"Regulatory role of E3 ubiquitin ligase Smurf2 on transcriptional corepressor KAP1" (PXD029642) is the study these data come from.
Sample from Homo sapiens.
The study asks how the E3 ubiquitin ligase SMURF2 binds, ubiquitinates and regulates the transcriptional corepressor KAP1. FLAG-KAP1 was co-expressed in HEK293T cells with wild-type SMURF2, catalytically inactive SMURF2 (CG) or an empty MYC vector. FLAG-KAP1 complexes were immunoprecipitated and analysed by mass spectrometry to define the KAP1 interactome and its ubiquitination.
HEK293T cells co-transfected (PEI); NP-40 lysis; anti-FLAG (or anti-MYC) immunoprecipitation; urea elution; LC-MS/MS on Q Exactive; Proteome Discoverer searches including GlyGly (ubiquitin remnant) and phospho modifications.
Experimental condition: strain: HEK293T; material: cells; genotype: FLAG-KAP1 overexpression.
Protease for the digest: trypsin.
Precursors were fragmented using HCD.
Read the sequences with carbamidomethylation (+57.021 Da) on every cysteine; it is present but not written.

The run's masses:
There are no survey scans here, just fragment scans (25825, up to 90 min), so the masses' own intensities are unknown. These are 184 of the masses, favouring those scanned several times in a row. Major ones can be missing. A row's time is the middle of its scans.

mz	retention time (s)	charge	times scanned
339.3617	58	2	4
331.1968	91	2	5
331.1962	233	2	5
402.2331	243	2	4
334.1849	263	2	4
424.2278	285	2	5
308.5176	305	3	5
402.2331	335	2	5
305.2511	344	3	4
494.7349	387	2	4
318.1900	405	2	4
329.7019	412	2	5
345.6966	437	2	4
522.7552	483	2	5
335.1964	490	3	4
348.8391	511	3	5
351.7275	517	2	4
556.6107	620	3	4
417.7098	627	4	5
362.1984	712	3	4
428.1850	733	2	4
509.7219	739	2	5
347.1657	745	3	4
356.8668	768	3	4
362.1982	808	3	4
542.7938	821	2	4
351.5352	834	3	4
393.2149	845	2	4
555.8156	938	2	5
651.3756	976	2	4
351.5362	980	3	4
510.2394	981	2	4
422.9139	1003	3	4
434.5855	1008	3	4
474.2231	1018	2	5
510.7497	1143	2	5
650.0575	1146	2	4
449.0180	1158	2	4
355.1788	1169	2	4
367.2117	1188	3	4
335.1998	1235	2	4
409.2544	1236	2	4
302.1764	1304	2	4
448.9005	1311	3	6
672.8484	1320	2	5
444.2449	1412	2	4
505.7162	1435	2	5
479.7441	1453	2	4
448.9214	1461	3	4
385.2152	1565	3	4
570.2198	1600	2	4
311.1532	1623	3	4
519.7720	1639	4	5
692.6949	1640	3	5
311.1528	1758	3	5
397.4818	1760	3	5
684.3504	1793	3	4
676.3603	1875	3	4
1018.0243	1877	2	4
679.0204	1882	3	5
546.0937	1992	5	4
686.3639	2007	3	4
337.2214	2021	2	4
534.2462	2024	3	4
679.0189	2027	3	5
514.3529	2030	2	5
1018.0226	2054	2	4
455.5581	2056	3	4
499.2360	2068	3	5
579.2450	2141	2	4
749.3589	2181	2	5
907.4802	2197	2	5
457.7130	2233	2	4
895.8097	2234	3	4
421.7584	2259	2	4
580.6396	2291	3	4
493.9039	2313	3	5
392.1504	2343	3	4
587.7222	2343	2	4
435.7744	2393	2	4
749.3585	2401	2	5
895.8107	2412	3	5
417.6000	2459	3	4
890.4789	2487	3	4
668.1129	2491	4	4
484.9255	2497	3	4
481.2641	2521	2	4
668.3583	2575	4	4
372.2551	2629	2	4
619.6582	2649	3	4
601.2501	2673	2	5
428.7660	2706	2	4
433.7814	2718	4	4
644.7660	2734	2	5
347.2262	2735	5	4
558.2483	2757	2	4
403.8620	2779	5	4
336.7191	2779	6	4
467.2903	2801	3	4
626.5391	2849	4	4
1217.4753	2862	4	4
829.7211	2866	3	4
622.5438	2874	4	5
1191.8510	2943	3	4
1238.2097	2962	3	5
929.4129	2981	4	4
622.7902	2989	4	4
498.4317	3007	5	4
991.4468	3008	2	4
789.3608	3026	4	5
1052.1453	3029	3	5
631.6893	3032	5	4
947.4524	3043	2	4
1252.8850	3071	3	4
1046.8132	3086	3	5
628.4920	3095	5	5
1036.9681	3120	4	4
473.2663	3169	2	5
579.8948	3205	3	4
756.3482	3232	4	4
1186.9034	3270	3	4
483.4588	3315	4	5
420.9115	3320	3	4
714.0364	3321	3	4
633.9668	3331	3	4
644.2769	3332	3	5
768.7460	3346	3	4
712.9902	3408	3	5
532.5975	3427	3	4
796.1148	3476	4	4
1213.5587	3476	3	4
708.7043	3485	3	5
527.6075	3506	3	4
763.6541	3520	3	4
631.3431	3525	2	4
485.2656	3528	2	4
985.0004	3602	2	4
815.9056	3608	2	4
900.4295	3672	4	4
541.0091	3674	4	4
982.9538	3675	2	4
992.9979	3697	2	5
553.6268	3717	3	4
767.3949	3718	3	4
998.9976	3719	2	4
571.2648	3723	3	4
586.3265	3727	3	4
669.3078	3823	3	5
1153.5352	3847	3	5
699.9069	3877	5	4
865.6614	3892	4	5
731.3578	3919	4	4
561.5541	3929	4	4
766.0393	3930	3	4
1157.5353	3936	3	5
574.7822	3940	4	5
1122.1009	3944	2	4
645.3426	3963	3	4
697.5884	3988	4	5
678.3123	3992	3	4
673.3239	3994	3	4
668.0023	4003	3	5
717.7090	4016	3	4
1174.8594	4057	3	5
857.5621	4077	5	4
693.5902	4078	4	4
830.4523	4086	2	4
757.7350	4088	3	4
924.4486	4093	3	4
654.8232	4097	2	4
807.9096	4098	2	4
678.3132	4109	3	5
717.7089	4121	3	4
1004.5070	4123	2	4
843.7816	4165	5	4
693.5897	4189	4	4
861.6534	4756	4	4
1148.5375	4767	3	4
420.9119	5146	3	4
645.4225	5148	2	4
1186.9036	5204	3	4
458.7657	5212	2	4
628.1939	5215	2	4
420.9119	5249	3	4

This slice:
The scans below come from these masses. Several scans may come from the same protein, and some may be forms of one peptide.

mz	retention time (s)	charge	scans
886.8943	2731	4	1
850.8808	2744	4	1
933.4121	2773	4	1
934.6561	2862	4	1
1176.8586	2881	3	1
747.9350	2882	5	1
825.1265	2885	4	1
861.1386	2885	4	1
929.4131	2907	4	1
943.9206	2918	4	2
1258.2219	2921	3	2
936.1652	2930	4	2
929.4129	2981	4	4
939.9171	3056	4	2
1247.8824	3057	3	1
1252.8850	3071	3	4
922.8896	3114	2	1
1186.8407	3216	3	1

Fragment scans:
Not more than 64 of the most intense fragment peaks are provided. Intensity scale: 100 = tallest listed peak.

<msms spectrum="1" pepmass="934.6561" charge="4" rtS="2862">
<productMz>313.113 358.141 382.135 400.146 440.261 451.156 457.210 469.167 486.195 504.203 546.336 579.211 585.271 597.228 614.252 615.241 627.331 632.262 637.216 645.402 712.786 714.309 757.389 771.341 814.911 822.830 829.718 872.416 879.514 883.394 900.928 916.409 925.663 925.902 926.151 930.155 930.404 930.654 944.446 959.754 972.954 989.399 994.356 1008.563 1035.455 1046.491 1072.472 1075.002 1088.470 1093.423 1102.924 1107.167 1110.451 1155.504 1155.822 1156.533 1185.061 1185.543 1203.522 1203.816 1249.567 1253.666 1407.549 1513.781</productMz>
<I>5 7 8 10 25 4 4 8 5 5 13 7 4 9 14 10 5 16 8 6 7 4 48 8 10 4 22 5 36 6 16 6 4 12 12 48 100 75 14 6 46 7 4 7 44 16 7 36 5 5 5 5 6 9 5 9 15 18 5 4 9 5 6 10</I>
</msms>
Fragment assignments: -
First choice: not identified

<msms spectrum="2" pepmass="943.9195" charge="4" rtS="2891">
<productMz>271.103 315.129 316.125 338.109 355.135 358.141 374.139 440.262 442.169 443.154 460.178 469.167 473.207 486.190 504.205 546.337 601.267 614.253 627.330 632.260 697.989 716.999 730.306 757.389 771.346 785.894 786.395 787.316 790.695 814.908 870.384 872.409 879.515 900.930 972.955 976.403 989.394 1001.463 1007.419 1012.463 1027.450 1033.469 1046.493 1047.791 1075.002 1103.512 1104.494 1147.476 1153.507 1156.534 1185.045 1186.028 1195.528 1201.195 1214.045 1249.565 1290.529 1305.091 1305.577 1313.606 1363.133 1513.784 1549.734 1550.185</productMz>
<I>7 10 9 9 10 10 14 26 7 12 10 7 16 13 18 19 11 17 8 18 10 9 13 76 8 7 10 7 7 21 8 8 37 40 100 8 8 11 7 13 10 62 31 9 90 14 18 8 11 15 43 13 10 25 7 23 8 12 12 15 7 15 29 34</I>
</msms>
Fragment assignments: [(315.129, "int QEG"), (316.125, "b3"), (355.135, "b4-H2O"), (374.139, "int PM[Oxidation]E"), (440.262, "y8^2"), (442.169, "b5-H2O"), (443.154, "b5-NH3"), (460.178, "b5"), (473.207, "int PM[Oxidation]EV"), (546.337, "y5"), (601.267, "int PM[Oxidation]EVQ"), (627.330, "y12^2"), (697.989, "y20^3"), (716.999, "y21^3"), (730.306, "int PM[Oxidation]EVQE"), (757.389, "y14^2"), (771.346, "y22^3"), (814.908, "y15^2"), (872.409, "y16^2"), (879.515, "y8"), (900.930, "y17^2"), (972.955, "y19^2"), (1033.469, "y29^3"), (1046.493, "y20^2"), (1075.002, "y21^2"), (1147.476, "b11"), (1156.534, "y22^2"), (1185.045, "y23^2"), (1201.195, "y35^3"), (1249.565, "y24^2"), (1305.091, "y25-NH3^2"), (1313.606, "y25^2"), (1363.133, "y26^2"), (1513.784, "y14")]
First choice: [Carbamyl]-QGSGSSQPM[Oxidation]EVQEGYGFGSGDDPYSSAEPHVSGVKR
How sure: 0.75
Alternative assignments: something else, 0.25
Source protein: Transcription intermediary factor 1-beta (TRIM28, Q13263), if the peptide is right

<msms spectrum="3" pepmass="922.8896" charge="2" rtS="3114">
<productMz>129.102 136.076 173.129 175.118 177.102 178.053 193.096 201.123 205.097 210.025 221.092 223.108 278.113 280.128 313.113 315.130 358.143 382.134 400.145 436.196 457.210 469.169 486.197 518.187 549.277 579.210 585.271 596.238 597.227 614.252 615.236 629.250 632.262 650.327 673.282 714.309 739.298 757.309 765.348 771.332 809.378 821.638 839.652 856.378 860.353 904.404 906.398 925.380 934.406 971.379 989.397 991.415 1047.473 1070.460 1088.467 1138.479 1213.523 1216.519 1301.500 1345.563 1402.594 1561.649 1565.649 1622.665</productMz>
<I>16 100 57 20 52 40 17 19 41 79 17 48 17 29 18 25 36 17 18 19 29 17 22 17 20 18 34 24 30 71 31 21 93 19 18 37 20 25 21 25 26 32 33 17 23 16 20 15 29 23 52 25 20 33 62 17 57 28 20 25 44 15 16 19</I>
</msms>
Fragment assignments: [(136.076, "imm. Y"), (193.096, "int GY-CO"), (205.097, "y2-H2O"), (221.092, "int GY"), (223.108, "y2"), (278.113, "int GYG"), (280.128, "y3"), (313.113, "b4-NH3"), (315.130, "int QEG"), (358.143, "int PME"), (400.145, "b5-NH3"), (457.210, "int PMEV"), (486.197, "b6-H2O"), (585.271, "int PMEVQ"), (614.252, "b7-H2O"), (615.236, "b7-NH3"), (629.250, "y6"), (632.262, "b7"), (714.309, "int PMEVQE"), (739.298, "y7-H2O"), (757.309, "y7"), (856.378, "y8"), (860.353, "b9"), (971.379, "b10-H2O"), (989.397, "b10"), (1070.460, "b11-H2O"), (1088.467, "b11"), (1213.523, "y11"), (1216.519, "b12"), (1345.563, "b13"), (1402.594, "b14"), (1565.649, "b15"), (1622.665, "b16")]
First choice: QGSGSSQPMEVQEGYGFG
How sure: 0.99
Source protein: Transcription intermediary factor 1-beta (TRIM28, Q13263)

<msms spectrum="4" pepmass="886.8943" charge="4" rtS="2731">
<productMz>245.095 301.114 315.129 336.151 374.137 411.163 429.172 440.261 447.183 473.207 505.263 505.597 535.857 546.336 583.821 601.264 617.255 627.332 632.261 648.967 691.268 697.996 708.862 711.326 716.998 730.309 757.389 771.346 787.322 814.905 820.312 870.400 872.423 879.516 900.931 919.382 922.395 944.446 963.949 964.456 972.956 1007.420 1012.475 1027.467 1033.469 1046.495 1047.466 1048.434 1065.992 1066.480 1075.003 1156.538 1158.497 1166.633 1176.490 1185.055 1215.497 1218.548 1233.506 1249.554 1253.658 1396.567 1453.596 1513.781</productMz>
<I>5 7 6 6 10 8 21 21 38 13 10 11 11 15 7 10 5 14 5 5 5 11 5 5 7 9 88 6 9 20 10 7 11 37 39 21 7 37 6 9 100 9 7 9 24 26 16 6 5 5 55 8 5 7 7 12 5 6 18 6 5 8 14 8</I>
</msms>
Fragment assignments: [(245.095, "int PM[Oxidation]"), (301.114, "b4-H2O"), (315.129, "int QEG"), (374.137, "int PM[Oxidation]E"), (429.172, "b5-H2O"), (440.261, "y8^2"), (447.183, "b5"), (473.207, "int PM[Oxidation]EV"), (505.263, "y14^3"), (505.597, "y14^3 13C"), (546.336, "y5"), (583.821, "y11^2"), (601.264, "int PM[Oxidation]EVQ"), (627.332, "y12^2"), (648.967, "y19^3"), (691.268, "b7"), (697.996, "y20^3"), (708.862, "y13^2"), (716.998, "y21^3"), (730.309, "int PM[Oxidation]EVQE"), (757.389, "y14^2"), (771.346, "y22^3"), (814.905, "y15^2"), (820.312, "b8"), (872.423, "y16^2"), (879.516, "y8"), (900.931, "y17^2"), (919.382, "b9"), (944.446, "y18^2"), (963.949, "y19-H2O^2"), (964.456, "y19-NH3^2"), (972.956, "y19^2"), (1033.469, "y29^3"), (1046.495, "y20^2"), (1065.992, "y21-H2O^2"), (1066.480, "y21-NH3^2"), (1075.003, "y21^2"), (1156.538, "y22^2"), (1166.633, "y11"), (1176.490, "b11"), (1185.055, "y23^2"), (1215.497, "b12-H2O"), (1233.506, "b12"), (1249.554, "y24^2"), (1253.658, "y12"), (1396.567, "b13"), (1453.596, "b14"), (1513.781, "y14")]
First choice: SGSSQPM[Oxidation]EVQEGYGFGSGDDPYSSAEPHVSGVKR
How sure: 0.90
Alternative assignments: SGSSQP[Oxidation]MEVQEGYGFGSGDDPYSSAEPHVSGVKR, 0.05
These differ only in where the modification sits.
Source protein: Transcription intermediary factor 1-beta (TRIM28, Q13263)

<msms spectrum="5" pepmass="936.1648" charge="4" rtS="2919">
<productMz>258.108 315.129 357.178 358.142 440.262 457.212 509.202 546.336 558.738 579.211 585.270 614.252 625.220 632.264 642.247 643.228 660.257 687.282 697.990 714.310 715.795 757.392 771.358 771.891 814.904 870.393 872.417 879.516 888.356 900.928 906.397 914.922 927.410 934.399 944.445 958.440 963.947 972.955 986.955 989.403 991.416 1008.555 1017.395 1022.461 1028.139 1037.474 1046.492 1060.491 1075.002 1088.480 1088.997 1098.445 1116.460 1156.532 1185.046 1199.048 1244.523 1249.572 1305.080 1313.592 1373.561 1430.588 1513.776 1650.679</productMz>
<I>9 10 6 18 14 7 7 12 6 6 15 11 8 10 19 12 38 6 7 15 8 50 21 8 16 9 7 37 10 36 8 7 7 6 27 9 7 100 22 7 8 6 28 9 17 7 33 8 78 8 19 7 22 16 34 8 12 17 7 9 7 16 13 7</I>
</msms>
Compared with scan 4, this peptide measures about 197.08 Da heavier. Shared peaks include that scan's y19^2, y20^2, y20^3, y21^2, y22^2, y22^3, y23^2 and y24^2. Shifted by that mass: scan 4's b7 to 888.356 (b9 here), b8 to 1017.395 (b10 here), b9 to 1116.460 (b11 here), b11 to 1373.561 (b13 here), b12 to 1430.588 (b14 here).
Fragment assignments: [(258.108, "int QE"), (315.129, "int QEG"), (357.178, "int EVQ"), (358.142, "int PME"), (440.262, "y8^2"), (457.212, "int PMEV"), (546.336, "y5"), (585.270, "int PMEVQ"), (632.264, "a7"), (642.247, "b7-H2O"), (643.228, "b7-NH3"), (660.257, "b7"), (697.990, "y20^3"), (714.310, "int PMEVQE"), (757.392, "y14^2"), (771.358, "y22^3"), (814.904, "y15^2"), (872.417, "y16^2"), (879.516, "y8"), (888.356, "b9"), (900.928, "y17^2"), (944.445, "y18^2"), (963.947, "y19-H2O^2"), (972.955, "y19^2"), (989.403, "a10"), (1008.555, "y9"), (1017.395, "b10"), (1028.139, "y29^3"), (1037.474, "y20-H2O^2"), (1046.492, "y20^2"), (1075.002, "y21^2"), (1098.445, "b11-H2O"), (1116.460, "b11"), (1156.532, "y22^2"), (1185.046, "y23^2"), (1244.523, "b12"), (1249.572, "y24^2"), (1305.080, "y25-NH3^2"), (1313.592, "y25^2"), (1373.561, "b13"), (1430.588, "b14"), (1513.776, "y14"), (1650.679, "b16")]
First choice: [Formyl]-QGSGSSQPMEVQEGYGFGSGDDPYSSAEPHVSGVKR
How sure: 0.60
Alternative assignments: QGS[Formyl]GSSQPMEVQEGYGFGSGDDPYSSAEPHVSGVKR, 0.10; QGSGS[Formyl]SQPMEVQEGYGFGSGDDPYSSAEPHVSGVKR, 0.10; QGSGSS[Formyl]QPMEVQEGYGFGSGDDPYSSAEPHVSGVKR, 0.10
These differ only in where the modification sits.
Source protein: Transcription intermediary factor 1-beta (TRIM28, Q13263)

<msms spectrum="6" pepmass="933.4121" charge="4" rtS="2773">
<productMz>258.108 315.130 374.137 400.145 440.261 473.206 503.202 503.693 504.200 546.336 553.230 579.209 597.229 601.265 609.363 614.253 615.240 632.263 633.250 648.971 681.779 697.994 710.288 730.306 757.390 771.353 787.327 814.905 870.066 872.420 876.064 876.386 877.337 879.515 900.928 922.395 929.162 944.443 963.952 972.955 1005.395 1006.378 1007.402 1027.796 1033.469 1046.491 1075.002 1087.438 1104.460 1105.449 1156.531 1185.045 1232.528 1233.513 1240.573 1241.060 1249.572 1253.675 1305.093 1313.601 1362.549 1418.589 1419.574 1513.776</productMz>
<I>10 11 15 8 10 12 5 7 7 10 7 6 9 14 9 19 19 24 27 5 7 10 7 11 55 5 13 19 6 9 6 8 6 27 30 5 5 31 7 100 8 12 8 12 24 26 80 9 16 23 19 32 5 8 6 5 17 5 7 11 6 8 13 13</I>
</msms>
Fragment assignments: [(258.108, "int QE"), (315.130, "int QEG"), (374.137, "int PM[Oxidation]E"), (400.145, "b5-H2O"), (440.261, "y8^2"), (473.206, "int PM[Oxidation]EV"), (546.336, "y5"), (601.265, "int PM[Oxidation]EVQ"), (615.240, "b7-H2O"), (633.250, "b7"), (648.971, "y19^3"), (697.994, "y20^3"), (730.306, "b8"), (757.390, "y14^2"), (771.353, "y22^3"), (814.905, "y15^2"), (872.420, "y16^2"), (876.064, "y25^3"), (877.337, "b9"), (879.515, "y8"), (900.928, "y17^2"), (929.162, "prec-NH3^4"), (944.443, "y18^2"), (963.952, "y19-H2O^2"), (972.955, "y19^2"), (1006.378, "b10"), (1033.469, "y29^3"), (1046.491, "y20^2"), (1075.002, "y21^2"), (1087.438, "b11-H2O"), (1105.449, "b11"), (1156.531, "y22^2"), (1185.045, "y23^2"), (1233.513, "b12"), (1240.573, "y24-H2O^2"), (1241.060, "y24-NH3^2"), (1249.572, "y24^2"), (1305.093, "y25-NH3^2"), (1313.601, "y25^2"), (1362.549, "b13"), (1419.574, "b14"), (1513.776, "y14")]
First choice: Q[Deamidated]GSGSSQPM[Oxidation]EVQEGYGFGSGDDPYSSAEPHVSGVKR
How sure: 0.25
Alternative assignments: QGSGSSQ[Deamidated]PM[Oxidation]EVQEGYGFGSGDDPYSSAEPHVSGVKR, 0.20; QGSGSSQPM[Oxidation]EVQEGYGFGSGDDPYSSAEPHVSGVKR as its M+1 isotope, 0.15; QGSGSSQPM[Oxidation]EVQ[Deamidated]EGYGFGSGDDPYSSAEPHVSGVKR, 0.10; something else, 0.30
Source protein: Transcription intermediary factor 1-beta (TRIM28, Q13263), if the peptide is right

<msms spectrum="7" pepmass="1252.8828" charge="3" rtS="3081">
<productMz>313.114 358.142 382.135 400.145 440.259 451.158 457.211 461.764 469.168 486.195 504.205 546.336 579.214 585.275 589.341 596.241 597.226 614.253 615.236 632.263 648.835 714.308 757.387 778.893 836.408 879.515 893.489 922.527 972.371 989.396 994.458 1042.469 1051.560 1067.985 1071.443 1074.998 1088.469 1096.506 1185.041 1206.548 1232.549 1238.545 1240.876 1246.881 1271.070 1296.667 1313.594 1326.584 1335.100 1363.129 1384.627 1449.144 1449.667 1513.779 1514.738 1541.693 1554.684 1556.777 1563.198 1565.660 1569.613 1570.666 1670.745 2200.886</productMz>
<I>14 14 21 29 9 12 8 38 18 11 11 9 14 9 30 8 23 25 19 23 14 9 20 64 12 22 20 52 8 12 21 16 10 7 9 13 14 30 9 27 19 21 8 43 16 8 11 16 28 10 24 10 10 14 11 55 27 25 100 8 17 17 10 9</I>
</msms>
Fragment assignments: -
First choice: no confident match

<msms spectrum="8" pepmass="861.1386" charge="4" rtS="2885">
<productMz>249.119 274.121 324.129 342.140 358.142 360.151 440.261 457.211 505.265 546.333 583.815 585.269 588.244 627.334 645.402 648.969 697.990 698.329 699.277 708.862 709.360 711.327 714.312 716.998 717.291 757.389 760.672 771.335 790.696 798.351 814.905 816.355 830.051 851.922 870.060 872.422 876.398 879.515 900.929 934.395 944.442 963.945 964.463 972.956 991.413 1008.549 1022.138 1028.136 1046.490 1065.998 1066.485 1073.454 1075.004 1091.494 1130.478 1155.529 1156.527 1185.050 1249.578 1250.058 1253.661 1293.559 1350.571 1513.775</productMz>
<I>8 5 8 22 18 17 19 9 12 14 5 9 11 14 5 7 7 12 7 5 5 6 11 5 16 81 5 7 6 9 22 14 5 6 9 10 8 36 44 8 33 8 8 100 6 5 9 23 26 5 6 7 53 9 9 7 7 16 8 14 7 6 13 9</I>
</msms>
Compared with scan 4, the neutral mass is about 103.02 Da lighter. Recurring here: that scan's y19^3, y20^2, y20^3, y21^2, y21^3, y22^2, y23^2 and y24^2. Moved by the same mass: scan 4's b7 to 588.244 (b6 here), b8 to 717.291 (b7 here), b9 to 816.355 (b8 here), b11 to 1073.454 (b10 here), b12 to 1130.478 (b11 here).
Fragment assignments: [(342.140, "b4-H2O"), (358.142, "int PME"), (360.151, "b4"), (440.261, "y8^2"), (457.211, "b5"), (505.265, "y14^3"), (546.333, "y5"), (583.815, "y11^2"), (585.269, "int PMEVQ"), (588.244, "b6"), (627.334, "y12^2"), (645.402, "y6"), (648.969, "y19^3"), (697.990, "y20^3"), (698.329, "y20^3 13C"), (699.277, "b7-H2O"), (708.862, "y13^2"), (709.360, "y13^2 13C"), (714.312, "int PMEVQE"), (716.998, "y21^3"), (717.291, "b7"), (757.389, "y14^2"), (798.351, "b8-H2O"), (814.905, "y15^2"), (816.355, "b8"), (872.422, "y16^2"), (879.515, "y8"), (900.929, "y17^2"), (944.442, "y18^2"), (963.945, "y19-H2O^2"), (972.956, "y19^2"), (1008.549, "y9"), (1028.136, "y29^3"), (1046.490, "y20^2"), (1065.998, "y21-H2O^2"), (1066.485, "y21-NH3^2"), (1073.454, "b10"), (1075.004, "y21^2"), (1130.478, "b11"), (1156.527, "y22^2"), (1185.050, "y23^2"), (1249.578, "y24^2"), (1253.661, "y12"), (1293.559, "b12"), (1350.571, "b13"), (1513.775, "y14")]
First choice: GSSQPMEVQEGYGFGSGDDPYSSAEPHVSGVKR
How sure: 0.99
Source protein: Transcription intermediary factor 1-beta (TRIM28, Q13263)

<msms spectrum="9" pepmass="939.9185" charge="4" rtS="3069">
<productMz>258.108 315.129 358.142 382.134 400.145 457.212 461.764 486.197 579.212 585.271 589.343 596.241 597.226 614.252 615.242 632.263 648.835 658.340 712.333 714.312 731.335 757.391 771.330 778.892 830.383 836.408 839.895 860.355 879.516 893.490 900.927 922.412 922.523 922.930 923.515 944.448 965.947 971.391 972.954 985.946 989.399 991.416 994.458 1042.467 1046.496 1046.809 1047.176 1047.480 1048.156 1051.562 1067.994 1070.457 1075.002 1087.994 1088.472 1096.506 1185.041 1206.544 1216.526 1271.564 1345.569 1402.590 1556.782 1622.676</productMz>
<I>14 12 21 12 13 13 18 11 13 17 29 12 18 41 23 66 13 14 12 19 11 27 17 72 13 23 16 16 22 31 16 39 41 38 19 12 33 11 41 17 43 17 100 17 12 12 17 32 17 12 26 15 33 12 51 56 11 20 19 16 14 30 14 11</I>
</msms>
Fragment assignments: [(258.108, "int QE"), (315.129, "int QEG"), (358.142, "int PME"), (400.145, "b5-NH3"), (457.212, "int PMEV"), (461.764, "y8^2"), (486.197, "b6-H2O"), (585.271, "int PMEVQ"), (589.343, "y5"), (614.252, "b7-H2O"), (615.242, "b7-NH3"), (632.263, "b7"), (648.835, "y12^2"), (712.333, "y20^3"), (714.312, "int PMEVQE"), (731.335, "y21^3"), (778.892, "y14^2"), (836.408, "y15^2"), (860.355, "b9"), (922.523, "y8"), (965.947, "y18^2"), (971.391, "b10-H2O"), (985.946, "y19-NH3^2"), (989.399, "b10"), (994.458, "y19^2"), (1042.467, "y29^3"), (1051.562, "y9"), (1067.994, "y20^2"), (1070.457, "b11-H2O"), (1087.994, "y21-NH3^2"), (1088.472, "b11"), (1096.506, "y21^2"), (1206.544, "y23^2"), (1216.526, "b12"), (1345.569, "b13"), (1402.590, "b14"), (1556.782, "y14"), (1622.676, "b16")]
First choice: QGSGSSQPMEVQEGYGFGSGDDPYSSAEPHVSGVK[Carbamyl]R
How sure: 0.35
Alternative assignments: something else, 0.65
Source protein: Transcription intermediary factor 1-beta (TRIM28, Q13263), if the peptide is right

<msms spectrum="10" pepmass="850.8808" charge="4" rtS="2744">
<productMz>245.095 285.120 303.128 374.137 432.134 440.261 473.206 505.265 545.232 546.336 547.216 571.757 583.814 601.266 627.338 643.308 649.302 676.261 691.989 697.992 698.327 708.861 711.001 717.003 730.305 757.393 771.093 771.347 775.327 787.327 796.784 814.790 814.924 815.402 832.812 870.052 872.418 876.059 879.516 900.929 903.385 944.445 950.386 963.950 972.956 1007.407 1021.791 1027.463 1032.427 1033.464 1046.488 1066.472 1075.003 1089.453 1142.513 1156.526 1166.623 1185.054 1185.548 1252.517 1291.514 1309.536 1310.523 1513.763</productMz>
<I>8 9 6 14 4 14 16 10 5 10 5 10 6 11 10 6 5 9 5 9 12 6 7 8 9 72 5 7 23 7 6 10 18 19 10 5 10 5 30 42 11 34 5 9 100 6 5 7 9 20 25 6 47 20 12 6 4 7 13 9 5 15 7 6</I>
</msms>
Relative to scan 4, the neutral mass is about 144.05 Da lighter. The peaks in common include that scan's y20^2, y20^3, y21^2, y21^3, y22^2, y22^3, y23^2 and y29^3. Moved by the same mass: scan 4's b5 to 303.128 (b3 here), b7 to 547.216 (b5 here), b8 to 676.261 (b6 here), b9 to 775.327 (b7 here), b11 to 1032.427 (b9 here).
Fragment assignments: [(245.095, "int PM[Oxidation]"), (285.120, "b3-H2O"), (303.128, "b3"), (374.137, "int PM[Oxidation]E"), (440.261, "y8^2"), (473.206, "int PM[Oxidation]EV"), (505.265, "y14^3"), (546.336, "y5"), (547.216, "b5"), (583.814, "y11^2"), (601.266, "int PM[Oxidation]EVQ"), (627.338, "y12^2"), (676.261, "b6"), (697.992, "y20^3"), (698.327, "y20^3 13C"), (708.861, "y13^2"), (717.003, "y21^3"), (730.305, "int PM[Oxidation]EVQE"), (757.393, "y14^2"), (771.347, "y22^3"), (775.327, "b7"), (872.418, "y16^2"), (876.059, "y25^3"), (879.516, "y8"), (900.929, "y17^2"), (903.385, "b8"), (944.445, "y18^2"), (963.950, "y19-H2O^2"), (972.956, "y19^2"), (1032.427, "b9"), (1033.464, "y29^3"), (1046.488, "y20^2"), (1066.472, "y21-NH3^2"), (1075.003, "y21^2"), (1089.453, "b10"), (1156.526, "y22^2"), (1166.623, "y11"), (1185.054, "y23^2"), (1185.548, "y23^2 13C"), (1252.517, "b11"), (1291.514, "b12-H2O"), (1309.536, "b12"), (1513.763, "y14")]
First choice: SSQPM[Oxidation]EVQEGYGFGSGDDPYSSAEPHVSGVKR
How sure: 0.95
Alternative assignments: SSQP[Oxidation]MEVQEGYGFGSGDDPYSSAEPHVSGVKR, 0.05
These differ only in where the modification sits.
Source protein: Transcription intermediary factor 1-beta (TRIM28, Q13263)

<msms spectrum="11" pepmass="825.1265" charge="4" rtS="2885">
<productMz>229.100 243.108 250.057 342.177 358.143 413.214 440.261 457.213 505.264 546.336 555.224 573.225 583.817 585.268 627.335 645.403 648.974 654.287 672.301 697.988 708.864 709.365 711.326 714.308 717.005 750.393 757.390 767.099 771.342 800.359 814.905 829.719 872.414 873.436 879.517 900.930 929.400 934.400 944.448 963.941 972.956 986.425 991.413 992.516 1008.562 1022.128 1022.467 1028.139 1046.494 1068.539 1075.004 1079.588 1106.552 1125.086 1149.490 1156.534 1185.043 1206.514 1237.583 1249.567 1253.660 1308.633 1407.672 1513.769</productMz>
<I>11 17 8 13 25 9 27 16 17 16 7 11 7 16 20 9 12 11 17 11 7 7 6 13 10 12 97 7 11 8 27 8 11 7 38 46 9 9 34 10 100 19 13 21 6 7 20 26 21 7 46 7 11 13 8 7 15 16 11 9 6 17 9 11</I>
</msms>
Relative to scan 8, the neutral mass is about 144.05 Da lighter. Shared peaks include scan 8's y20^2, y20^3, y21^2, y21^3, y22^2, y23^2, y24^2 and y29^3. Moved by the same mass: that scan's b8 to 672.301 (b6 here), b10 to 929.400 (b8 here), b11 to 986.425 (b9 here), b12 to 1149.490 (b10 here), b13 to 1206.514 (b11 here).
Fragment assignments: [(229.100, "int PM"), (358.143, "int PME"), (440.261, "y8^2"), (457.213, "int PMEV"), (505.264, "y14^3"), (546.336, "y5"), (555.224, "b5-H2O"), (583.817, "y11^2"), (585.268, "int PMEVQ"), (627.335, "y12^2"), (645.403, "y6"), (648.974, "y19^3"), (654.287, "b6-H2O"), (672.301, "b6"), (697.988, "y20^3"), (708.864, "y13^2"), (709.365, "y13^2 13C"), (714.308, "int PMEVQE"), (717.005, "y21^3"), (757.390, "y14^2"), (800.359, "b7"), (814.905, "y15^2"), (872.414, "y16^2"), (879.517, "y8"), (900.930, "y17^2"), (929.400, "b8"), (944.448, "y18^2"), (963.941, "y19-H2O^2"), (972.956, "y19^2"), (986.425, "b9"), (1008.562, "y9"), (1028.139, "y29^3"), (1046.494, "y20^2"), (1075.004, "y21^2"), (1079.588, "y10"), (1149.490, "b10"), (1156.534, "y22^2"), (1185.043, "y23^2"), (1206.514, "b11"), (1249.567, "y24^2"), (1253.660, "y12"), (1513.769, "y14")]
First choice: SQPMEVQEGYGFGSGDDPYSSAEPHVSGVKR
How sure: 0.99
Source protein: Transcription intermediary factor 1-beta (TRIM28, Q13263)

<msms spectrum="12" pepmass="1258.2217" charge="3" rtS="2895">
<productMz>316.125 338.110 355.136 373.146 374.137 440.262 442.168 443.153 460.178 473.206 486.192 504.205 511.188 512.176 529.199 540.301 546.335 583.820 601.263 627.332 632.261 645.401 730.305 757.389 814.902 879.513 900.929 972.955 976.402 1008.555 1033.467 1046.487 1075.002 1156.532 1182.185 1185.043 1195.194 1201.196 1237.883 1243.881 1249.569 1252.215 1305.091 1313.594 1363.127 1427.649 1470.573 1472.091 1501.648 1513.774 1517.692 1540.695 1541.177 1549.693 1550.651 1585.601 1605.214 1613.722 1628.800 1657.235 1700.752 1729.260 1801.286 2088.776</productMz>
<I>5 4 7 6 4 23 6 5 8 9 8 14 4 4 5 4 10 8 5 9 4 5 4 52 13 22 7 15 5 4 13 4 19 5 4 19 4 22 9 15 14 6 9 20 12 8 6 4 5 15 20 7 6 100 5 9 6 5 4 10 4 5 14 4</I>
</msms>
Compared with scan 4, this peptide measures about 228.10 Da heavier. Recurring here: that scan's y15^2, y17^2, y19^2, y20^2, y21^2, y22^2, y23^2 and y24^2.
Fragment assignments: [(316.125, "b3"), (355.136, "b4-H2O"), (373.146, "b4"), (374.137, "int PM[Oxidation]E"), (440.262, "y8^2"), (442.168, "b5-H2O"), (443.153, "b5-NH3"), (460.178, "b5"), (473.206, "int PM[Oxidation]EV"), (529.199, "b6-H2O"), (540.301, "y10^2"), (546.335, "y5"), (583.820, "y11^2"), (601.263, "int PM[Oxidation]EVQ"), (627.332, "y12^2"), (645.401, "y6"), (730.305, "int PM[Oxidation]EVQE"), (757.389, "y14^2"), (814.902, "y15^2"), (879.513, "y8"), (900.929, "y17^2"), (972.955, "y19^2"), (1008.555, "y9"), (1046.487, "y20^2"), (1075.002, "y21^2"), (1156.532, "y22^2"), (1182.185, "y34^3"), (1185.043, "y23^2"), (1201.196, "y35^3"), (1249.569, "y24^2"), (1252.215, "prec-H2O^3"), (1305.091, "y25-NH3^2"), (1313.594, "y25^2"), (1363.127, "y26^2"), (1427.649, "y27^2"), (1513.774, "y14"), (1517.692, "y29-CH4SO^2"), (1540.695, "y29-H2O^2"), (1541.177, "y29-NH3^2"), (1549.693, "y29^2"), (1605.214, "y30-NH3^2"), (1613.722, "y30^2"), (1628.800, "y15"), (1657.235, "y31^2"), (1700.752, "y32^2"), (1729.260, "y33^2"), (1801.286, "y35^2")]
First choice: [Carbamyl]-QGSGSSQPM[Oxidation]EVQEGYGFGSGDDPYSSAEPHVSGVKR
How sure: 0.80
Alternative assignments: [Carbamyl]-QGSGSSQP[Oxidation]MEVQEGYGFGSGDDPYSSAEPHVSGVKR, 0.05
These differ only in where the modification sits.
Source protein: Transcription intermediary factor 1-beta (TRIM28, Q13263)

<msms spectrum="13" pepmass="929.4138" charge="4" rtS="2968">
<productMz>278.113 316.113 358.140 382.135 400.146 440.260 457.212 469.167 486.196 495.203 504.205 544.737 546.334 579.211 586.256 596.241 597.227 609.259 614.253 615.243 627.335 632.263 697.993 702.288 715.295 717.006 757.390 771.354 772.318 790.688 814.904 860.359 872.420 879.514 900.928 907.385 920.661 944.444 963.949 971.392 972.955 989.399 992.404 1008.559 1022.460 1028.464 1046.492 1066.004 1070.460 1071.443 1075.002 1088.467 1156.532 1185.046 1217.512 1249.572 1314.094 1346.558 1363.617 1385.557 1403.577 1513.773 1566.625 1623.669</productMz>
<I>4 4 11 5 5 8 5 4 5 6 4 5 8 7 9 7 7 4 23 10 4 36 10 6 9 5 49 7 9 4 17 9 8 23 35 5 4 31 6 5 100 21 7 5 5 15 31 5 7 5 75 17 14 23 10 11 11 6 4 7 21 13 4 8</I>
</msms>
Compared with scan 8, the neutral mass is about 273.10 Da heavier. Shared peaks include scan 8's y19^2, y20^2, y20^3, y21^2, y21^3, y22^2, y23^2 and y24^2. Moved by the same mass: scan 8's b10 to 1346.558 (b13 here), b11 to 1403.577 (b14 here), b13 to 1623.669 (b16 here).
Fragment assignments: [(278.113, "int GYG"), (316.113, "int Q[Deamidated]EG"), (358.140, "int PME"), (400.146, "b5-NH3"), (440.260, "y8^2"), (457.212, "int PMEV"), (486.196, "b6-H2O"), (504.205, "b6"), (546.334, "y5"), (586.256, "int PMEVQ[Deamidated]"), (614.253, "b7-H2O"), (615.243, "b7-NH3"), (627.335, "y12^2"), (632.263, "b7"), (697.993, "y20^3"), (715.295, "int PMEVQ[Deamidated]E"), (717.006, "y21^3"), (757.390, "y14^2"), (771.354, "y22^3"), (814.904, "y15^2"), (860.359, "b9"), (872.420, "y16^2"), (879.514, "y8"), (900.928, "y17^2"), (944.444, "y18^2"), (963.949, "y19-H2O^2"), (971.392, "b10-H2O"), (972.955, "y19^2"), (989.399, "b10"), (1008.559, "y9"), (1028.464, "y29^3"), (1046.492, "y20^2"), (1066.004, "y21-H2O^2"), (1070.460, "b11-H2O"), (1071.443, "b11-NH3"), (1075.002, "y21^2"), (1088.467, "b11"), (1156.532, "y22^2"), (1185.046, "y23^2"), (1217.512, "b12"), (1249.572, "y24^2"), (1314.094, "y25^2"), (1346.558, "b13"), (1363.617, "y26^2"), (1385.557, "b14-H2O"), (1403.577, "b14"), (1513.773, "y14"), (1566.625, "b15"), (1623.669, "b16")]
First choice: QGSGSSQPMEVQ[Deamidated]EGYGFGSGDDPYSSAEPHVSGVKR
How sure: 0.95
Source protein: Transcription intermediary factor 1-beta (TRIM28, Q13263)

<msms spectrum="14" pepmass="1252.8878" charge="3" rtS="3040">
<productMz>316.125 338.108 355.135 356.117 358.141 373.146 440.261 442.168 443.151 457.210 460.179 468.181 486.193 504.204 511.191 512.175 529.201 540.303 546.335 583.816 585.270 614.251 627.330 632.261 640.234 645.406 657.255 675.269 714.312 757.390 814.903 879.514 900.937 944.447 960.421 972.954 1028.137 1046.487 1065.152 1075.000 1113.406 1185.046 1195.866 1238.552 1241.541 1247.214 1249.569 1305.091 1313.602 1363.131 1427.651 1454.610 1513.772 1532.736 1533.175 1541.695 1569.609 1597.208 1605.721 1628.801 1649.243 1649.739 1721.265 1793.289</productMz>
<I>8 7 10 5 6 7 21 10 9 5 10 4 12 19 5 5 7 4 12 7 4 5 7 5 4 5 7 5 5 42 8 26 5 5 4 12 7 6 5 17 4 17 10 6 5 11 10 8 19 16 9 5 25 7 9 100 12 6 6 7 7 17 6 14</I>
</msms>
Compared with scan 13, this peptide measures about 42.02 Da heavier. Recurring here: that scan's y15^2, y17^2, y18^2, y19^2, y20^2, y21^2, y23^2 and y24^2.
Fragment assignments: [(316.125, "b3"), (355.135, "b4-H2O"), (356.117, "b4-NH3"), (358.141, "int PME"), (373.146, "b4"), (440.261, "y8^2"), (442.168, "b5-H2O"), (443.151, "b5-NH3"), (457.210, "int PMEV"), (460.179, "b5"), (529.201, "b6-H2O"), (540.303, "y10^2"), (546.335, "y5"), (583.816, "y11^2"), (585.270, "int PMEVQ"), (627.330, "y12^2"), (645.406, "y6"), (657.255, "b7-H2O"), (675.269, "b7"), (714.312, "int PMEVQE"), (757.390, "y14^2"), (814.903, "y15^2"), (879.514, "y8"), (900.937, "y17^2"), (944.447, "y18^2"), (972.954, "y19^2"), (1046.487, "y20^2"), (1075.000, "y21^2"), (1185.046, "y23^2"), (1195.866, "y35^3"), (1247.214, "prec-NH3^3"), (1249.569, "y24^2"), (1305.091, "y25-NH3^2"), (1313.602, "y25^2"), (1363.131, "y26^2"), (1427.651, "y27^2"), (1513.772, "y14"), (1533.175, "y29-NH3^2"), (1541.695, "y29^2"), (1597.208, "y30-NH3^2"), (1605.721, "y30^2"), (1628.801, "y15"), (1649.243, "y31^2"), (1649.739, "y31^2 13C"), (1721.265, "y33^2"), (1793.289, "y35^2")]
First choice: [Carbamyl]-QGSGSSQPMEVQEGYGFGSGDDPYSSAEPHVSGVKR
How sure: 0.90
Source protein: Transcription intermediary factor 1-beta (TRIM28, Q13263)

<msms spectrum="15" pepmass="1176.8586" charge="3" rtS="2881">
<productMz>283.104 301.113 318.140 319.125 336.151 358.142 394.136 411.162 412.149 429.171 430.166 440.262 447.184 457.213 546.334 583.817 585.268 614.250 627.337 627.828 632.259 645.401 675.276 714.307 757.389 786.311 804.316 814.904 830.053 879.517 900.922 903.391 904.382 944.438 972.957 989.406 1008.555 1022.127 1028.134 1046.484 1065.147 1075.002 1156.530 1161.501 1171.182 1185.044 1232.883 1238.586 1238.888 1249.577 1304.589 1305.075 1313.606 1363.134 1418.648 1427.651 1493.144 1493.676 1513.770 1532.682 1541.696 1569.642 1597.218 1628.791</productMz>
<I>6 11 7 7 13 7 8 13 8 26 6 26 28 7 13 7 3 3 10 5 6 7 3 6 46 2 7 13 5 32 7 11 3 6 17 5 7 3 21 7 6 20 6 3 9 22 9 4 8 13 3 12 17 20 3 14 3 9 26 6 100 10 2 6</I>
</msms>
Compared with scan 4, the neutral mass is about 15.99 Da lighter. Recurring here: that scan's y17^2, y18^2, y19^2, y20^2, y21^2, y22^2, y23^2 and y24^2. Moved by the same mass: that scan's b7 to 675.276, b8 to 804.316, b9 to 903.391.
Fragment assignments: [(301.113, "b4-H2O"), (319.125, "b4"), (358.142, "int PME"), (429.171, "b5-H2O"), (440.262, "y8^2"), (447.184, "b5"), (457.213, "int PMEV"), (546.334, "y5"), (583.817, "y11^2"), (585.268, "int PMEVQ"), (627.337, "y12^2"), (645.401, "y6"), (675.276, "b7"), (714.307, "int PMEVQE"), (757.389, "y14^2"), (786.311, "b8-H2O"), (804.316, "b8"), (814.904, "y15^2"), (879.517, "y8"), (900.922, "y17^2"), (903.391, "b9"), (944.438, "y18^2"), (972.957, "y19^2"), (1008.555, "y9"), (1046.484, "y20^2"), (1075.002, "y21^2"), (1156.530, "y22^2"), (1171.182, "prec-NH3^3"), (1185.044, "y23^2"), (1249.577, "y24^2"), (1304.589, "y25-H2O^2"), (1305.075, "y25-NH3^2"), (1313.606, "y25^2"), (1363.134, "y26^2"), (1418.648, "y27-H2O^2"), (1427.651, "y27^2"), (1513.770, "y14"), (1532.682, "y29-H2O^2"), (1541.696, "y29^2"), (1597.218, "y30-NH3^2"), (1628.791, "y15")]
First choice: SGSSQPMEVQEGYGFGSGDDPYSSAEPHVSGVKR
How sure: 0.99
Source protein: Transcription intermediary factor 1-beta (TRIM28, Q13263)

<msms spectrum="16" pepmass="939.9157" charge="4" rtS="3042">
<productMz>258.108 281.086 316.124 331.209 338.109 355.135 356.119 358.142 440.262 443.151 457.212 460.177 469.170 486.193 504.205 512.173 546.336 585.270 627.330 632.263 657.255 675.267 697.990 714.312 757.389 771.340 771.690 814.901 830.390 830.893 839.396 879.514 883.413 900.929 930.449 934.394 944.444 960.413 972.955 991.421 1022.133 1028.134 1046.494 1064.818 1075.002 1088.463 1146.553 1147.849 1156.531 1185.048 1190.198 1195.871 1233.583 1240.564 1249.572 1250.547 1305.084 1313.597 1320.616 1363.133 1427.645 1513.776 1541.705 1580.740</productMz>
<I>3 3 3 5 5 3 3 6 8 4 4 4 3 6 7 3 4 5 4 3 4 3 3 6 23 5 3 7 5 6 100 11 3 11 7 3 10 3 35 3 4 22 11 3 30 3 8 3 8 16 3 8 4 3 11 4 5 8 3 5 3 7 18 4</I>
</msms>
Same neutral mass as scan 14, at another charge and at about the same time. Shared peaks include scan 14's y21^2, y23^2, y24^2, y25^2, y26^2, y27^2, y29^2 and y35^3.
Fragment assignments: [(258.108, "int QE"), (316.124, "b3"), (355.135, "b4-H2O"), (356.119, "b4-NH3"), (358.142, "int PME"), (440.262, "y8^2"), (443.151, "b5-NH3"), (457.212, "int PMEV"), (460.177, "b5"), (546.336, "y5"), (585.270, "int PMEVQ"), (627.330, "y12^2"), (657.255, "b7-H2O"), (675.267, "b7"), (697.990, "y20^3"), (714.312, "int PMEVQE"), (757.389, "y14^2"), (814.901, "y15^2"), (879.514, "y8"), (900.929, "y17^2"), (944.444, "y18^2"), (972.955, "y19^2"), (1028.134, "y29^3"), (1046.494, "y20^2"), (1075.002, "y21^2"), (1147.849, "y33^3"), (1156.531, "y22^2"), (1185.048, "y23^2"), (1195.871, "y35^3"), (1240.564, "y24-H2O^2"), (1249.572, "y24^2"), (1305.084, "y25-NH3^2"), (1313.597, "y25^2"), (1363.133, "y26^2"), (1427.645, "y27^2"), (1513.776, "y14"), (1541.705, "y29^2")]
First choice: [Carbamyl]-QGSGSSQPMEVQEGYGFGSGDDPYSSAEPHVSGVKR
How sure: 0.75
Alternative assignments: something else, 0.25
Source protein: Transcription intermediary factor 1-beta (TRIM28, Q13263), if the peptide is right

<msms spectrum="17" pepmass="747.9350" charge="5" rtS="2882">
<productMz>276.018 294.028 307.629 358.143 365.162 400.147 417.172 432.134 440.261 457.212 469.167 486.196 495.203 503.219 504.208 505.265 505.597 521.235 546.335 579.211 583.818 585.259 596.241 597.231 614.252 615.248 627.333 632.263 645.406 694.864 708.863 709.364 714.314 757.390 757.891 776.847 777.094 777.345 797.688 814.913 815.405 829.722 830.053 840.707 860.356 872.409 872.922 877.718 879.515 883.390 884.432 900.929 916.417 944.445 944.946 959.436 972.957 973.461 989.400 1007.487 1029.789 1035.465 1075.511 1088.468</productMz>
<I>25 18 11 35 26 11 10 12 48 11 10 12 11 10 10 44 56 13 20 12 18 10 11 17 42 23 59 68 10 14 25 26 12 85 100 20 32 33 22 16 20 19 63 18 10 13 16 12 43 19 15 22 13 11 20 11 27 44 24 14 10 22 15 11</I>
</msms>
Relative to scan 14, the neutral mass is about 21.00 Da lighter. Recurring here: scan 14's y8, y8^2, y11^2, y12^2, y14^2, y17^2, y18^2 and y19^2.
Fragment assignments: [(358.143, "int PME"), (400.147, "b5-NH3"), (417.172, "b5"), (440.261, "y8^2"), (457.212, "int PMEV"), (486.196, "b6-H2O"), (504.208, "b6"), (505.265, "y14^3"), (505.597, "y14^3 13C"), (546.335, "y5"), (583.818, "y11^2"), (614.252, "b7-H2O"), (627.333, "y12^2"), (632.263, "b7"), (645.406, "y6"), (708.863, "y13^2"), (709.364, "y13^2 13C"), (757.390, "y14^2"), (757.891, "y14^2 13C"), (840.707, "y24^3"), (860.356, "b9"), (879.515, "y8"), (883.390, "y25^3"), (900.929, "y17^2"), (916.417, "y26^3"), (944.445, "y18^2"), (944.946, "y18^2 13C"), (959.436, "y27^3"), (972.957, "y19^2"), (973.461, "y19^2 13C"), (989.400, "b10"), (1035.465, "y29^3"), (1088.468, "b11")]
First choice: QGSGSSQPMEVQEGYGFGSGDDPYSSAEPHVSGVKR with a sodium ion in place of a proton (+21.982 Da) (unlocalised)
How sure: 0.90
Source protein: Transcription intermediary factor 1-beta (TRIM28, Q13263)

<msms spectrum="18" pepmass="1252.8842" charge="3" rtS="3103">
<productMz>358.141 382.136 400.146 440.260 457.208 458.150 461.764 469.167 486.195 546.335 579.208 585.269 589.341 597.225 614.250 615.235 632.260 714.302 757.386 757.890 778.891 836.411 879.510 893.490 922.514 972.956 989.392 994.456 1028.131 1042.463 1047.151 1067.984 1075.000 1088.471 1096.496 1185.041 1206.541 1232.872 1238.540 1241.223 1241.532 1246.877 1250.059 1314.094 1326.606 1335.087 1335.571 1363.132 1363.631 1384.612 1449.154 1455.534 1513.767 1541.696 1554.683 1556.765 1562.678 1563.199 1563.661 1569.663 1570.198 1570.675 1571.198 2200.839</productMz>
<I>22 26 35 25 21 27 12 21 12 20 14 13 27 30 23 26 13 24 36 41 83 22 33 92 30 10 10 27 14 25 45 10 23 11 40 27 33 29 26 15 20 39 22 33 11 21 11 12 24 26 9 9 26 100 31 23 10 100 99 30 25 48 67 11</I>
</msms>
Fragment assignments: -
First choice: unknown

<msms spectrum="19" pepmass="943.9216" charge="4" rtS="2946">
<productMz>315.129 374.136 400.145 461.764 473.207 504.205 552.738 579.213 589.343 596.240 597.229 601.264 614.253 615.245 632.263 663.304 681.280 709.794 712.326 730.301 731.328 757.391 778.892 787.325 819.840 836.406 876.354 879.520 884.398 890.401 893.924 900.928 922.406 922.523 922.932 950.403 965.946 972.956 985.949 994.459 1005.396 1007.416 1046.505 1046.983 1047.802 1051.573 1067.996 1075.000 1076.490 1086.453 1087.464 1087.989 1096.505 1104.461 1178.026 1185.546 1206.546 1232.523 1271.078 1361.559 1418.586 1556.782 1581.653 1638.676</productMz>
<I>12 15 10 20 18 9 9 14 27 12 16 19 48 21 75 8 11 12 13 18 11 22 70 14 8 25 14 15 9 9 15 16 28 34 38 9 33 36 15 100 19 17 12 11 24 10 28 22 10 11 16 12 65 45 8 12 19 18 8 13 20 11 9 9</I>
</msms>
Against scan 17, this peptide measures about 37.02 Da heavier. Shared peaks include that scan's b6 and b7. Moved by the same mass, divided by the ion's charge: scan 17's y29^3 to 1047.802.
Fragment assignments: [(315.129, "int QEG"), (374.136, "int PM[Oxidation]E"), (400.145, "b5-NH3"), (461.764, "y8^2"), (473.207, "int PM[Oxidation]EV"), (504.205, "b6"), (589.343, "y5"), (601.264, "int PM[Oxidation]EVQ"), (614.253, "b7-H2O"), (615.245, "b7-NH3"), (632.263, "b7"), (663.304, "y19^3"), (712.326, "y20^3"), (778.892, "y14^2"), (836.406, "y15^2"), (876.354, "b9"), (890.401, "y25^3"), (893.924, "y16^2"), (922.523, "y8"), (965.946, "y18^2"), (985.949, "y19-NH3^2"), (994.459, "y19^2"), (1005.396, "b10"), (1047.802, "y29^3"), (1051.573, "y9"), (1067.996, "y20^2"), (1086.453, "b11-H2O"), (1087.989, "y21-NH3^2"), (1096.505, "y21^2"), (1104.461, "b11"), (1178.026, "y22^2"), (1206.546, "y23^2"), (1232.523, "b12"), (1271.078, "y24^2"), (1361.559, "b13"), (1418.586, "b14"), (1556.782, "y14"), (1581.653, "b15"), (1638.676, "b16")]
First choice: QGSGSSQPM[Oxidation]EVQEGYGFGSGDDPYSSAEPHVSGVK[Carbamyl]R
How sure: 0.75
Alternative assignments: QGSGSSQP[Oxidation]MEVQEGYGFGSGDDPYSSAEPHVSGVK[Carbamyl]R, 0.05; something else, 0.20
These differ only in where the modification sits.
Source protein: Transcription intermediary factor 1-beta (TRIM28, Q13263), if the peptide is right

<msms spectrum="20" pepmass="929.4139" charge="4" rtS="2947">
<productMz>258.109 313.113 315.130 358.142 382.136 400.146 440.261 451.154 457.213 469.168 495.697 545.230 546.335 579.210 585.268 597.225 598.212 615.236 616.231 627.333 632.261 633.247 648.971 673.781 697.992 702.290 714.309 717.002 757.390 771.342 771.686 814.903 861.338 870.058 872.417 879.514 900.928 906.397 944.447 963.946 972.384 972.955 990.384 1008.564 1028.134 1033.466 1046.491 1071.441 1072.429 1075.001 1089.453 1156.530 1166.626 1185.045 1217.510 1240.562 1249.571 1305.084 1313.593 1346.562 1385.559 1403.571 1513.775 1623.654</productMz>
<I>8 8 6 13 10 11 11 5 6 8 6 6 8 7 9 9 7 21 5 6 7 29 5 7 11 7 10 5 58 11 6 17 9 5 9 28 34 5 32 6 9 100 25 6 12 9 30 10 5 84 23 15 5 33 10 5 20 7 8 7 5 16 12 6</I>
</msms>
The same precursor as scan 13 and at about the same time. A modification may sit on another residue here, which would move the fragments between the two sites. Recurring here: scan 13's y19^2, y20^2, y20^3, y21^2, y21^3, y22^2, y23^2 and y24^2.
Fragment assignments: [(258.109, "int QE"), (313.113, "b4-NH3"), (315.130, "int QEG"), (358.142, "int Q[Deamidated]PM"), (400.146, "b5-NH3"), (440.261, "y8^2"), (457.213, "int PMEV"), (546.335, "y5"), (585.268, "int PMEVQ"), (615.236, "b7-H2O"), (627.333, "y12^2"), (633.247, "b7"), (648.971, "y19^3"), (697.992, "y20^3"), (714.309, "int PMEVQE"), (717.002, "y21^3"), (757.390, "y14^2"), (814.903, "y15^2"), (861.338, "b9"), (872.417, "y16^2"), (879.514, "y8"), (900.928, "y17^2"), (944.447, "y18^2"), (963.946, "y19-H2O^2"), (972.955, "y19^2"), (990.384, "b10"), (1008.564, "y9"), (1028.134, "y29^3"), (1046.491, "y20^2"), (1071.441, "b11-H2O"), (1072.429, "b11-NH3"), (1075.001, "y21^2"), (1089.453, "b11"), (1156.530, "y22^2"), (1166.626, "y11"), (1185.045, "y23^2"), (1217.510, "b12"), (1240.562, "y24-H2O^2"), (1249.571, "y24^2"), (1305.084, "y25-NH3^2"), (1313.593, "y25^2"), (1346.562, "b13"), (1385.559, "b14-H2O"), (1403.571, "b14"), (1513.775, "y14"), (1623.654, "b16")]
First choice: QGSGSSQ[Deamidated]PMEVQEGYGFGSGDDPYSSAEPHVSGVKR
How sure: 0.60
Alternative assignments: Q[Deamidated]GSGSSQPMEVQEGYGFGSGDDPYSSAEPHVSGVKR, 0.35
These differ only in where the modification sits.
Source protein: Transcription intermediary factor 1-beta (TRIM28, Q13263)

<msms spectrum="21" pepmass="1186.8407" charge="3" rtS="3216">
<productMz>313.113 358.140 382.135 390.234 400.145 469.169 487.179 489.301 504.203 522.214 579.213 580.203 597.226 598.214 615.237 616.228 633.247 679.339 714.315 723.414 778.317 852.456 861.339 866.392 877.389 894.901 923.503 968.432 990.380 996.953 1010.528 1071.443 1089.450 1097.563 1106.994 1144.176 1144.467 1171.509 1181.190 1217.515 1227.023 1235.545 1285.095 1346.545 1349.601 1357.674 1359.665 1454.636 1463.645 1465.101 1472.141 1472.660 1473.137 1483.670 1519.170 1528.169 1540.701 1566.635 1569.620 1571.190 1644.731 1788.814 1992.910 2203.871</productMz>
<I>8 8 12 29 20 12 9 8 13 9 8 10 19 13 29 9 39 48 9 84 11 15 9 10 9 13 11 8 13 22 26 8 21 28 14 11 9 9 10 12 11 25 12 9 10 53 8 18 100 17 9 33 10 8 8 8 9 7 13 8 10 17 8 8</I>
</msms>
Relative to scan 13, this peptide measures about 156.13 Da lighter. Shared peaks include that scan's b12, b13 and b15. Shifted by that mass, divided by the ion's charge: that scan's y14 to 1357.674 (y13 here), y14^2 to 679.339 (y13^2 here), y18^2 to 866.392 (y17^2 here), y19^2 to 894.901 (y18^2 here), y20^2 to 968.432 (y19^2 here).
Fragment assignments: [(313.113, "b4-H2O"), (358.140, "int PME"), (390.234, "y4"), (400.145, "b5-H2O"), (487.179, "b6-H2O"), (489.301, "y5"), (615.237, "b7-H2O"), (616.228, "b7-NH3"), (633.247, "b7"), (679.339, "y13^2"), (714.315, "int PMEVQE"), (723.414, "y7"), (852.456, "y8"), (861.339, "b9"), (866.392, "y17^2"), (894.901, "y18^2"), (923.503, "y9"), (968.432, "y19^2"), (990.380, "b10"), (996.953, "y20^2"), (1010.528, "y10"), (1071.443, "b11-H2O"), (1089.450, "b11"), (1097.563, "y11"), (1106.994, "y22^2"), (1171.509, "y23^2"), (1217.515, "b12"), (1227.023, "y24-NH3^2"), (1235.545, "y24^2"), (1285.095, "y25^2"), (1346.545, "b13"), (1349.601, "y26^2"), (1357.674, "y13"), (1454.636, "y28-H2O^2"), (1463.645, "y28^2"), (1519.170, "y29-NH3^2"), (1566.635, "b15"), (1571.190, "y30^2"), (1644.731, "y16"), (1788.814, "y18"), (1992.910, "y20")]
First choice: Q[Deamidated]GSGSSQPMEVQEGYGFGSGDDPYSSAEPHVSGVK
How sure: 0.60
Alternative assignments: QGSGSSQ[Deamidated]PMEVQEGYGFGSGDDPYSSAEPHVSGVK, 0.40
These differ only in where the modification sits.
Source protein: Transcription intermediary factor 1-beta (TRIM28, Q13263)

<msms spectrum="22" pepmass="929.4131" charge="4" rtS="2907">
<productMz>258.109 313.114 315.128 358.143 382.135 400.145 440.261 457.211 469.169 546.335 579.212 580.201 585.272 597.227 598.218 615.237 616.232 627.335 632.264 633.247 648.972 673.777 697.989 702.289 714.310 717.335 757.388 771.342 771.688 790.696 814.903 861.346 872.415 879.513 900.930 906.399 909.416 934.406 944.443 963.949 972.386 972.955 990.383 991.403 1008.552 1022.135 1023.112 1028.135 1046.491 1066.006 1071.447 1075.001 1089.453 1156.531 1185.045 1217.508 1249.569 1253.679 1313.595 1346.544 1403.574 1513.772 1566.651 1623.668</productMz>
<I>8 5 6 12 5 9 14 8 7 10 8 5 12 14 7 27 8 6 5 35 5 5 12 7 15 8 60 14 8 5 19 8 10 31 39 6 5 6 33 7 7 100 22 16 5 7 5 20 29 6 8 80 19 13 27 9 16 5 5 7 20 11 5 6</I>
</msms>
Same precursor as scan 13. A modification may sit on another residue here, which would move the fragments between the two sites. The peaks in common include scan 13's y18^2, y19^2, y20^2, y20^3, y21^2, y22^2, y23^2 and y24^2.
Fragment assignments: [(258.109, "int QE"), (313.114, "b4-H2O"), (315.128, "int QEG"), (358.143, "int PME"), (400.145, "b5-H2O"), (440.261, "y8^2"), (457.211, "int PMEV"), (546.335, "y5"), (585.272, "int PMEVQ"), (615.237, "b7-H2O"), (627.335, "y12^2"), (633.247, "b7"), (648.972, "y19^3"), (697.989, "y20^3"), (714.310, "int PMEVQE"), (757.388, "y14^2"), (814.903, "y15^2"), (861.346, "b9"), (872.415, "y16^2"), (879.513, "y8"), (900.930, "y17^2"), (944.443, "y18^2"), (963.949, "y19-H2O^2"), (972.955, "y19^2"), (990.383, "b10"), (1008.552, "y9"), (1028.135, "y29^3"), (1046.491, "y20^2"), (1066.006, "y21-H2O^2"), (1071.447, "b11-H2O"), (1075.001, "y21^2"), (1089.453, "b11"), (1156.531, "y22^2"), (1185.045, "y23^2"), (1217.508, "b12"), (1249.569, "y24^2"), (1313.595, "y25^2"), (1346.544, "b13"), (1403.574, "b14"), (1513.772, "y14"), (1566.651, "b15"), (1623.668, "b16")]
First choice: Q[Deamidated]GSGSSQPMEVQEGYGFGSGDDPYSSAEPHVSGVKR
How sure: 0.65
Alternative assignments: QGSGSSQ[Deamidated]PMEVQEGYGFGSGDDPYSSAEPHVSGVKR, 0.30
These differ only in where the modification sits.
Source protein: Transcription intermediary factor 1-beta (TRIM28, Q13263)

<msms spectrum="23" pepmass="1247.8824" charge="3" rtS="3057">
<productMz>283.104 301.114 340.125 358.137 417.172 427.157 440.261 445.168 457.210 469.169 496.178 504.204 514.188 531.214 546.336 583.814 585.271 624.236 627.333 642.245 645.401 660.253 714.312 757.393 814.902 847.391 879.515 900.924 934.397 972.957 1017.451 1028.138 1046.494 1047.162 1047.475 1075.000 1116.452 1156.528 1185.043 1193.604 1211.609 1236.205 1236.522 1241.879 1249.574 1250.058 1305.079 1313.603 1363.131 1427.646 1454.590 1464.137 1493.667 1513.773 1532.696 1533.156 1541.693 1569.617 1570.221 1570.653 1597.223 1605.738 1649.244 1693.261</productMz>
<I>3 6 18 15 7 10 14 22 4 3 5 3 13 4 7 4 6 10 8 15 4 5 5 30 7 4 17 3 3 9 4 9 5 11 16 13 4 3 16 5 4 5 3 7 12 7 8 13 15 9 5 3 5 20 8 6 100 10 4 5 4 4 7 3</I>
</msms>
Relative to scan 17, this peptide measures about 5.99 Da heavier. Shared peaks include that scan's y6, y8, y8^2, y11^2, y12^2, y14^2, y17^2 and y19^2.
Fragment assignments: [(283.104, "b3-H2O"), (301.114, "b3"), (340.125, "b4-H2O"), (358.137, "b4"), (417.172, "a5"), (427.157, "b5-H2O"), (440.261, "y8^2"), (445.168, "b5"), (457.210, "int PMEV"), (514.188, "b6-H2O"), (546.336, "y5"), (583.814, "y11^2"), (585.271, "int PMEVQ"), (627.333, "y12^2"), (642.245, "b7-H2O"), (645.401, "y6"), (660.253, "b7"), (714.312, "int PMEVQE"), (757.393, "y14^2"), (814.902, "y15^2"), (879.515, "y8"), (900.924, "y17^2"), (972.957, "y19^2"), (1046.494, "y20^2"), (1075.000, "y21^2"), (1116.452, "b11"), (1156.528, "y22^2"), (1185.043, "y23^2"), (1241.879, "prec-H2O^3"), (1249.574, "y24^2"), (1305.079, "y25-NH3^2"), (1313.603, "y25^2"), (1363.131, "y26^2"), (1427.646, "y27^2"), (1513.773, "y14"), (1532.696, "y29-H2O^2"), (1541.693, "y29^2"), (1597.223, "y30-NH3^2"), (1605.738, "y30^2"), (1649.244, "y31^2")]
First choice: [Formyl]-QGSGSSQPMEVQEGYGFGSGDDPYSSAEPHVSGVKR
How sure: 0.85
Alternative assignments: something else, 0.15
Source protein: Transcription intermediary factor 1-beta (TRIM28, Q13263)

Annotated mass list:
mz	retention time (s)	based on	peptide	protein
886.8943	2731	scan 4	SGSSQPM[Oxidation]EVQEGYGFGSGDDPYSSAEPHVSGVKR (site uncertain)	TRIM28
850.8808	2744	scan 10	SSQPM[Oxidation]EVQEGYGFGSGDDPYSSAEPHVSGVKR (site uncertain)	TRIM28
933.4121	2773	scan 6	Q[Deamidated]GSGSSQPM[Oxidation]EVQEGYGFGSGDDPYSSAEPHVSGVKR (only a guess)	TRIM28, if the peptide is right
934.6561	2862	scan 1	not assigned	-
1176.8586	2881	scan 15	SGSSQPMEVQEGYGFGSGDDPYSSAEPHVSGVKR	TRIM28
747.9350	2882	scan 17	QGSGSSQPMEVQEGYGFGSGDDPYSSAEPHVSGVKR with a sodium ion in place of a proton (+21.982 Da); the site is not settled	TRIM28
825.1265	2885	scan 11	SQPMEVQEGYGFGSGDDPYSSAEPHVSGVKR	TRIM28
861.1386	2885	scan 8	GSSQPMEVQEGYGFGSGDDPYSSAEPHVSGVKR	TRIM28
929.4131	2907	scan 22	Q[Deamidated]GSGSSQPMEVQEGYGFGSGDDPYSSAEPHVSGVKR (site uncertain)	TRIM28
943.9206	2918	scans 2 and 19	[Carbamyl]-QGSGSSQPM[Oxidation]EVQEGYGFGSGDDPYSSAEPHVSGVKR (uncertain)	TRIM28, if the peptide is right
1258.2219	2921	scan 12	[Carbamyl]-QGSGSSQPM[Oxidation]EVQEGYGFGSGDDPYSSAEPHVSGVKR (site uncertain)	TRIM28
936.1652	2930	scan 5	[Formyl]-QGSGSSQPMEVQEGYGFGSGDDPYSSAEPHVSGVKR (site uncertain)	TRIM28
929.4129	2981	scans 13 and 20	QGSGSSQPMEVQ[Deamidated]EGYGFGSGDDPYSSAEPHVSGVKR	TRIM28
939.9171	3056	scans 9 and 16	[Carbamyl]-QGSGSSQPMEVQEGYGFGSGDDPYSSAEPHVSGVKR (uncertain)	TRIM28, if the peptide is right
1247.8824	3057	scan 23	[Formyl]-QGSGSSQPMEVQEGYGFGSGDDPYSSAEPHVSGVKR	TRIM28
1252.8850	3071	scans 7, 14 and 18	[Carbamyl]-QGSGSSQPMEVQEGYGFGSGDDPYSSAEPHVSGVKR	TRIM28
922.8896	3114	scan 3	QGSGSSQPMEVQEGYGFG	TRIM28
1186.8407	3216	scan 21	Q[Deamidated]GSGSSQPMEVQEGYGFGSGDDPYSSAEPHVSGVK (site uncertain)	TRIM28

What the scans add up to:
- Scans 3, 4, 5, 8, 10, 11, 12, 13, 14, 15, 17, 20, 21, 22 and 23: 7 peptides of Transcription intermediary factor 1-beta (TRIM28, Q13263). These scans cover residues 435-470 of its 835 residues. Scans 2, 6, 9, 16 and 19 may belong here too.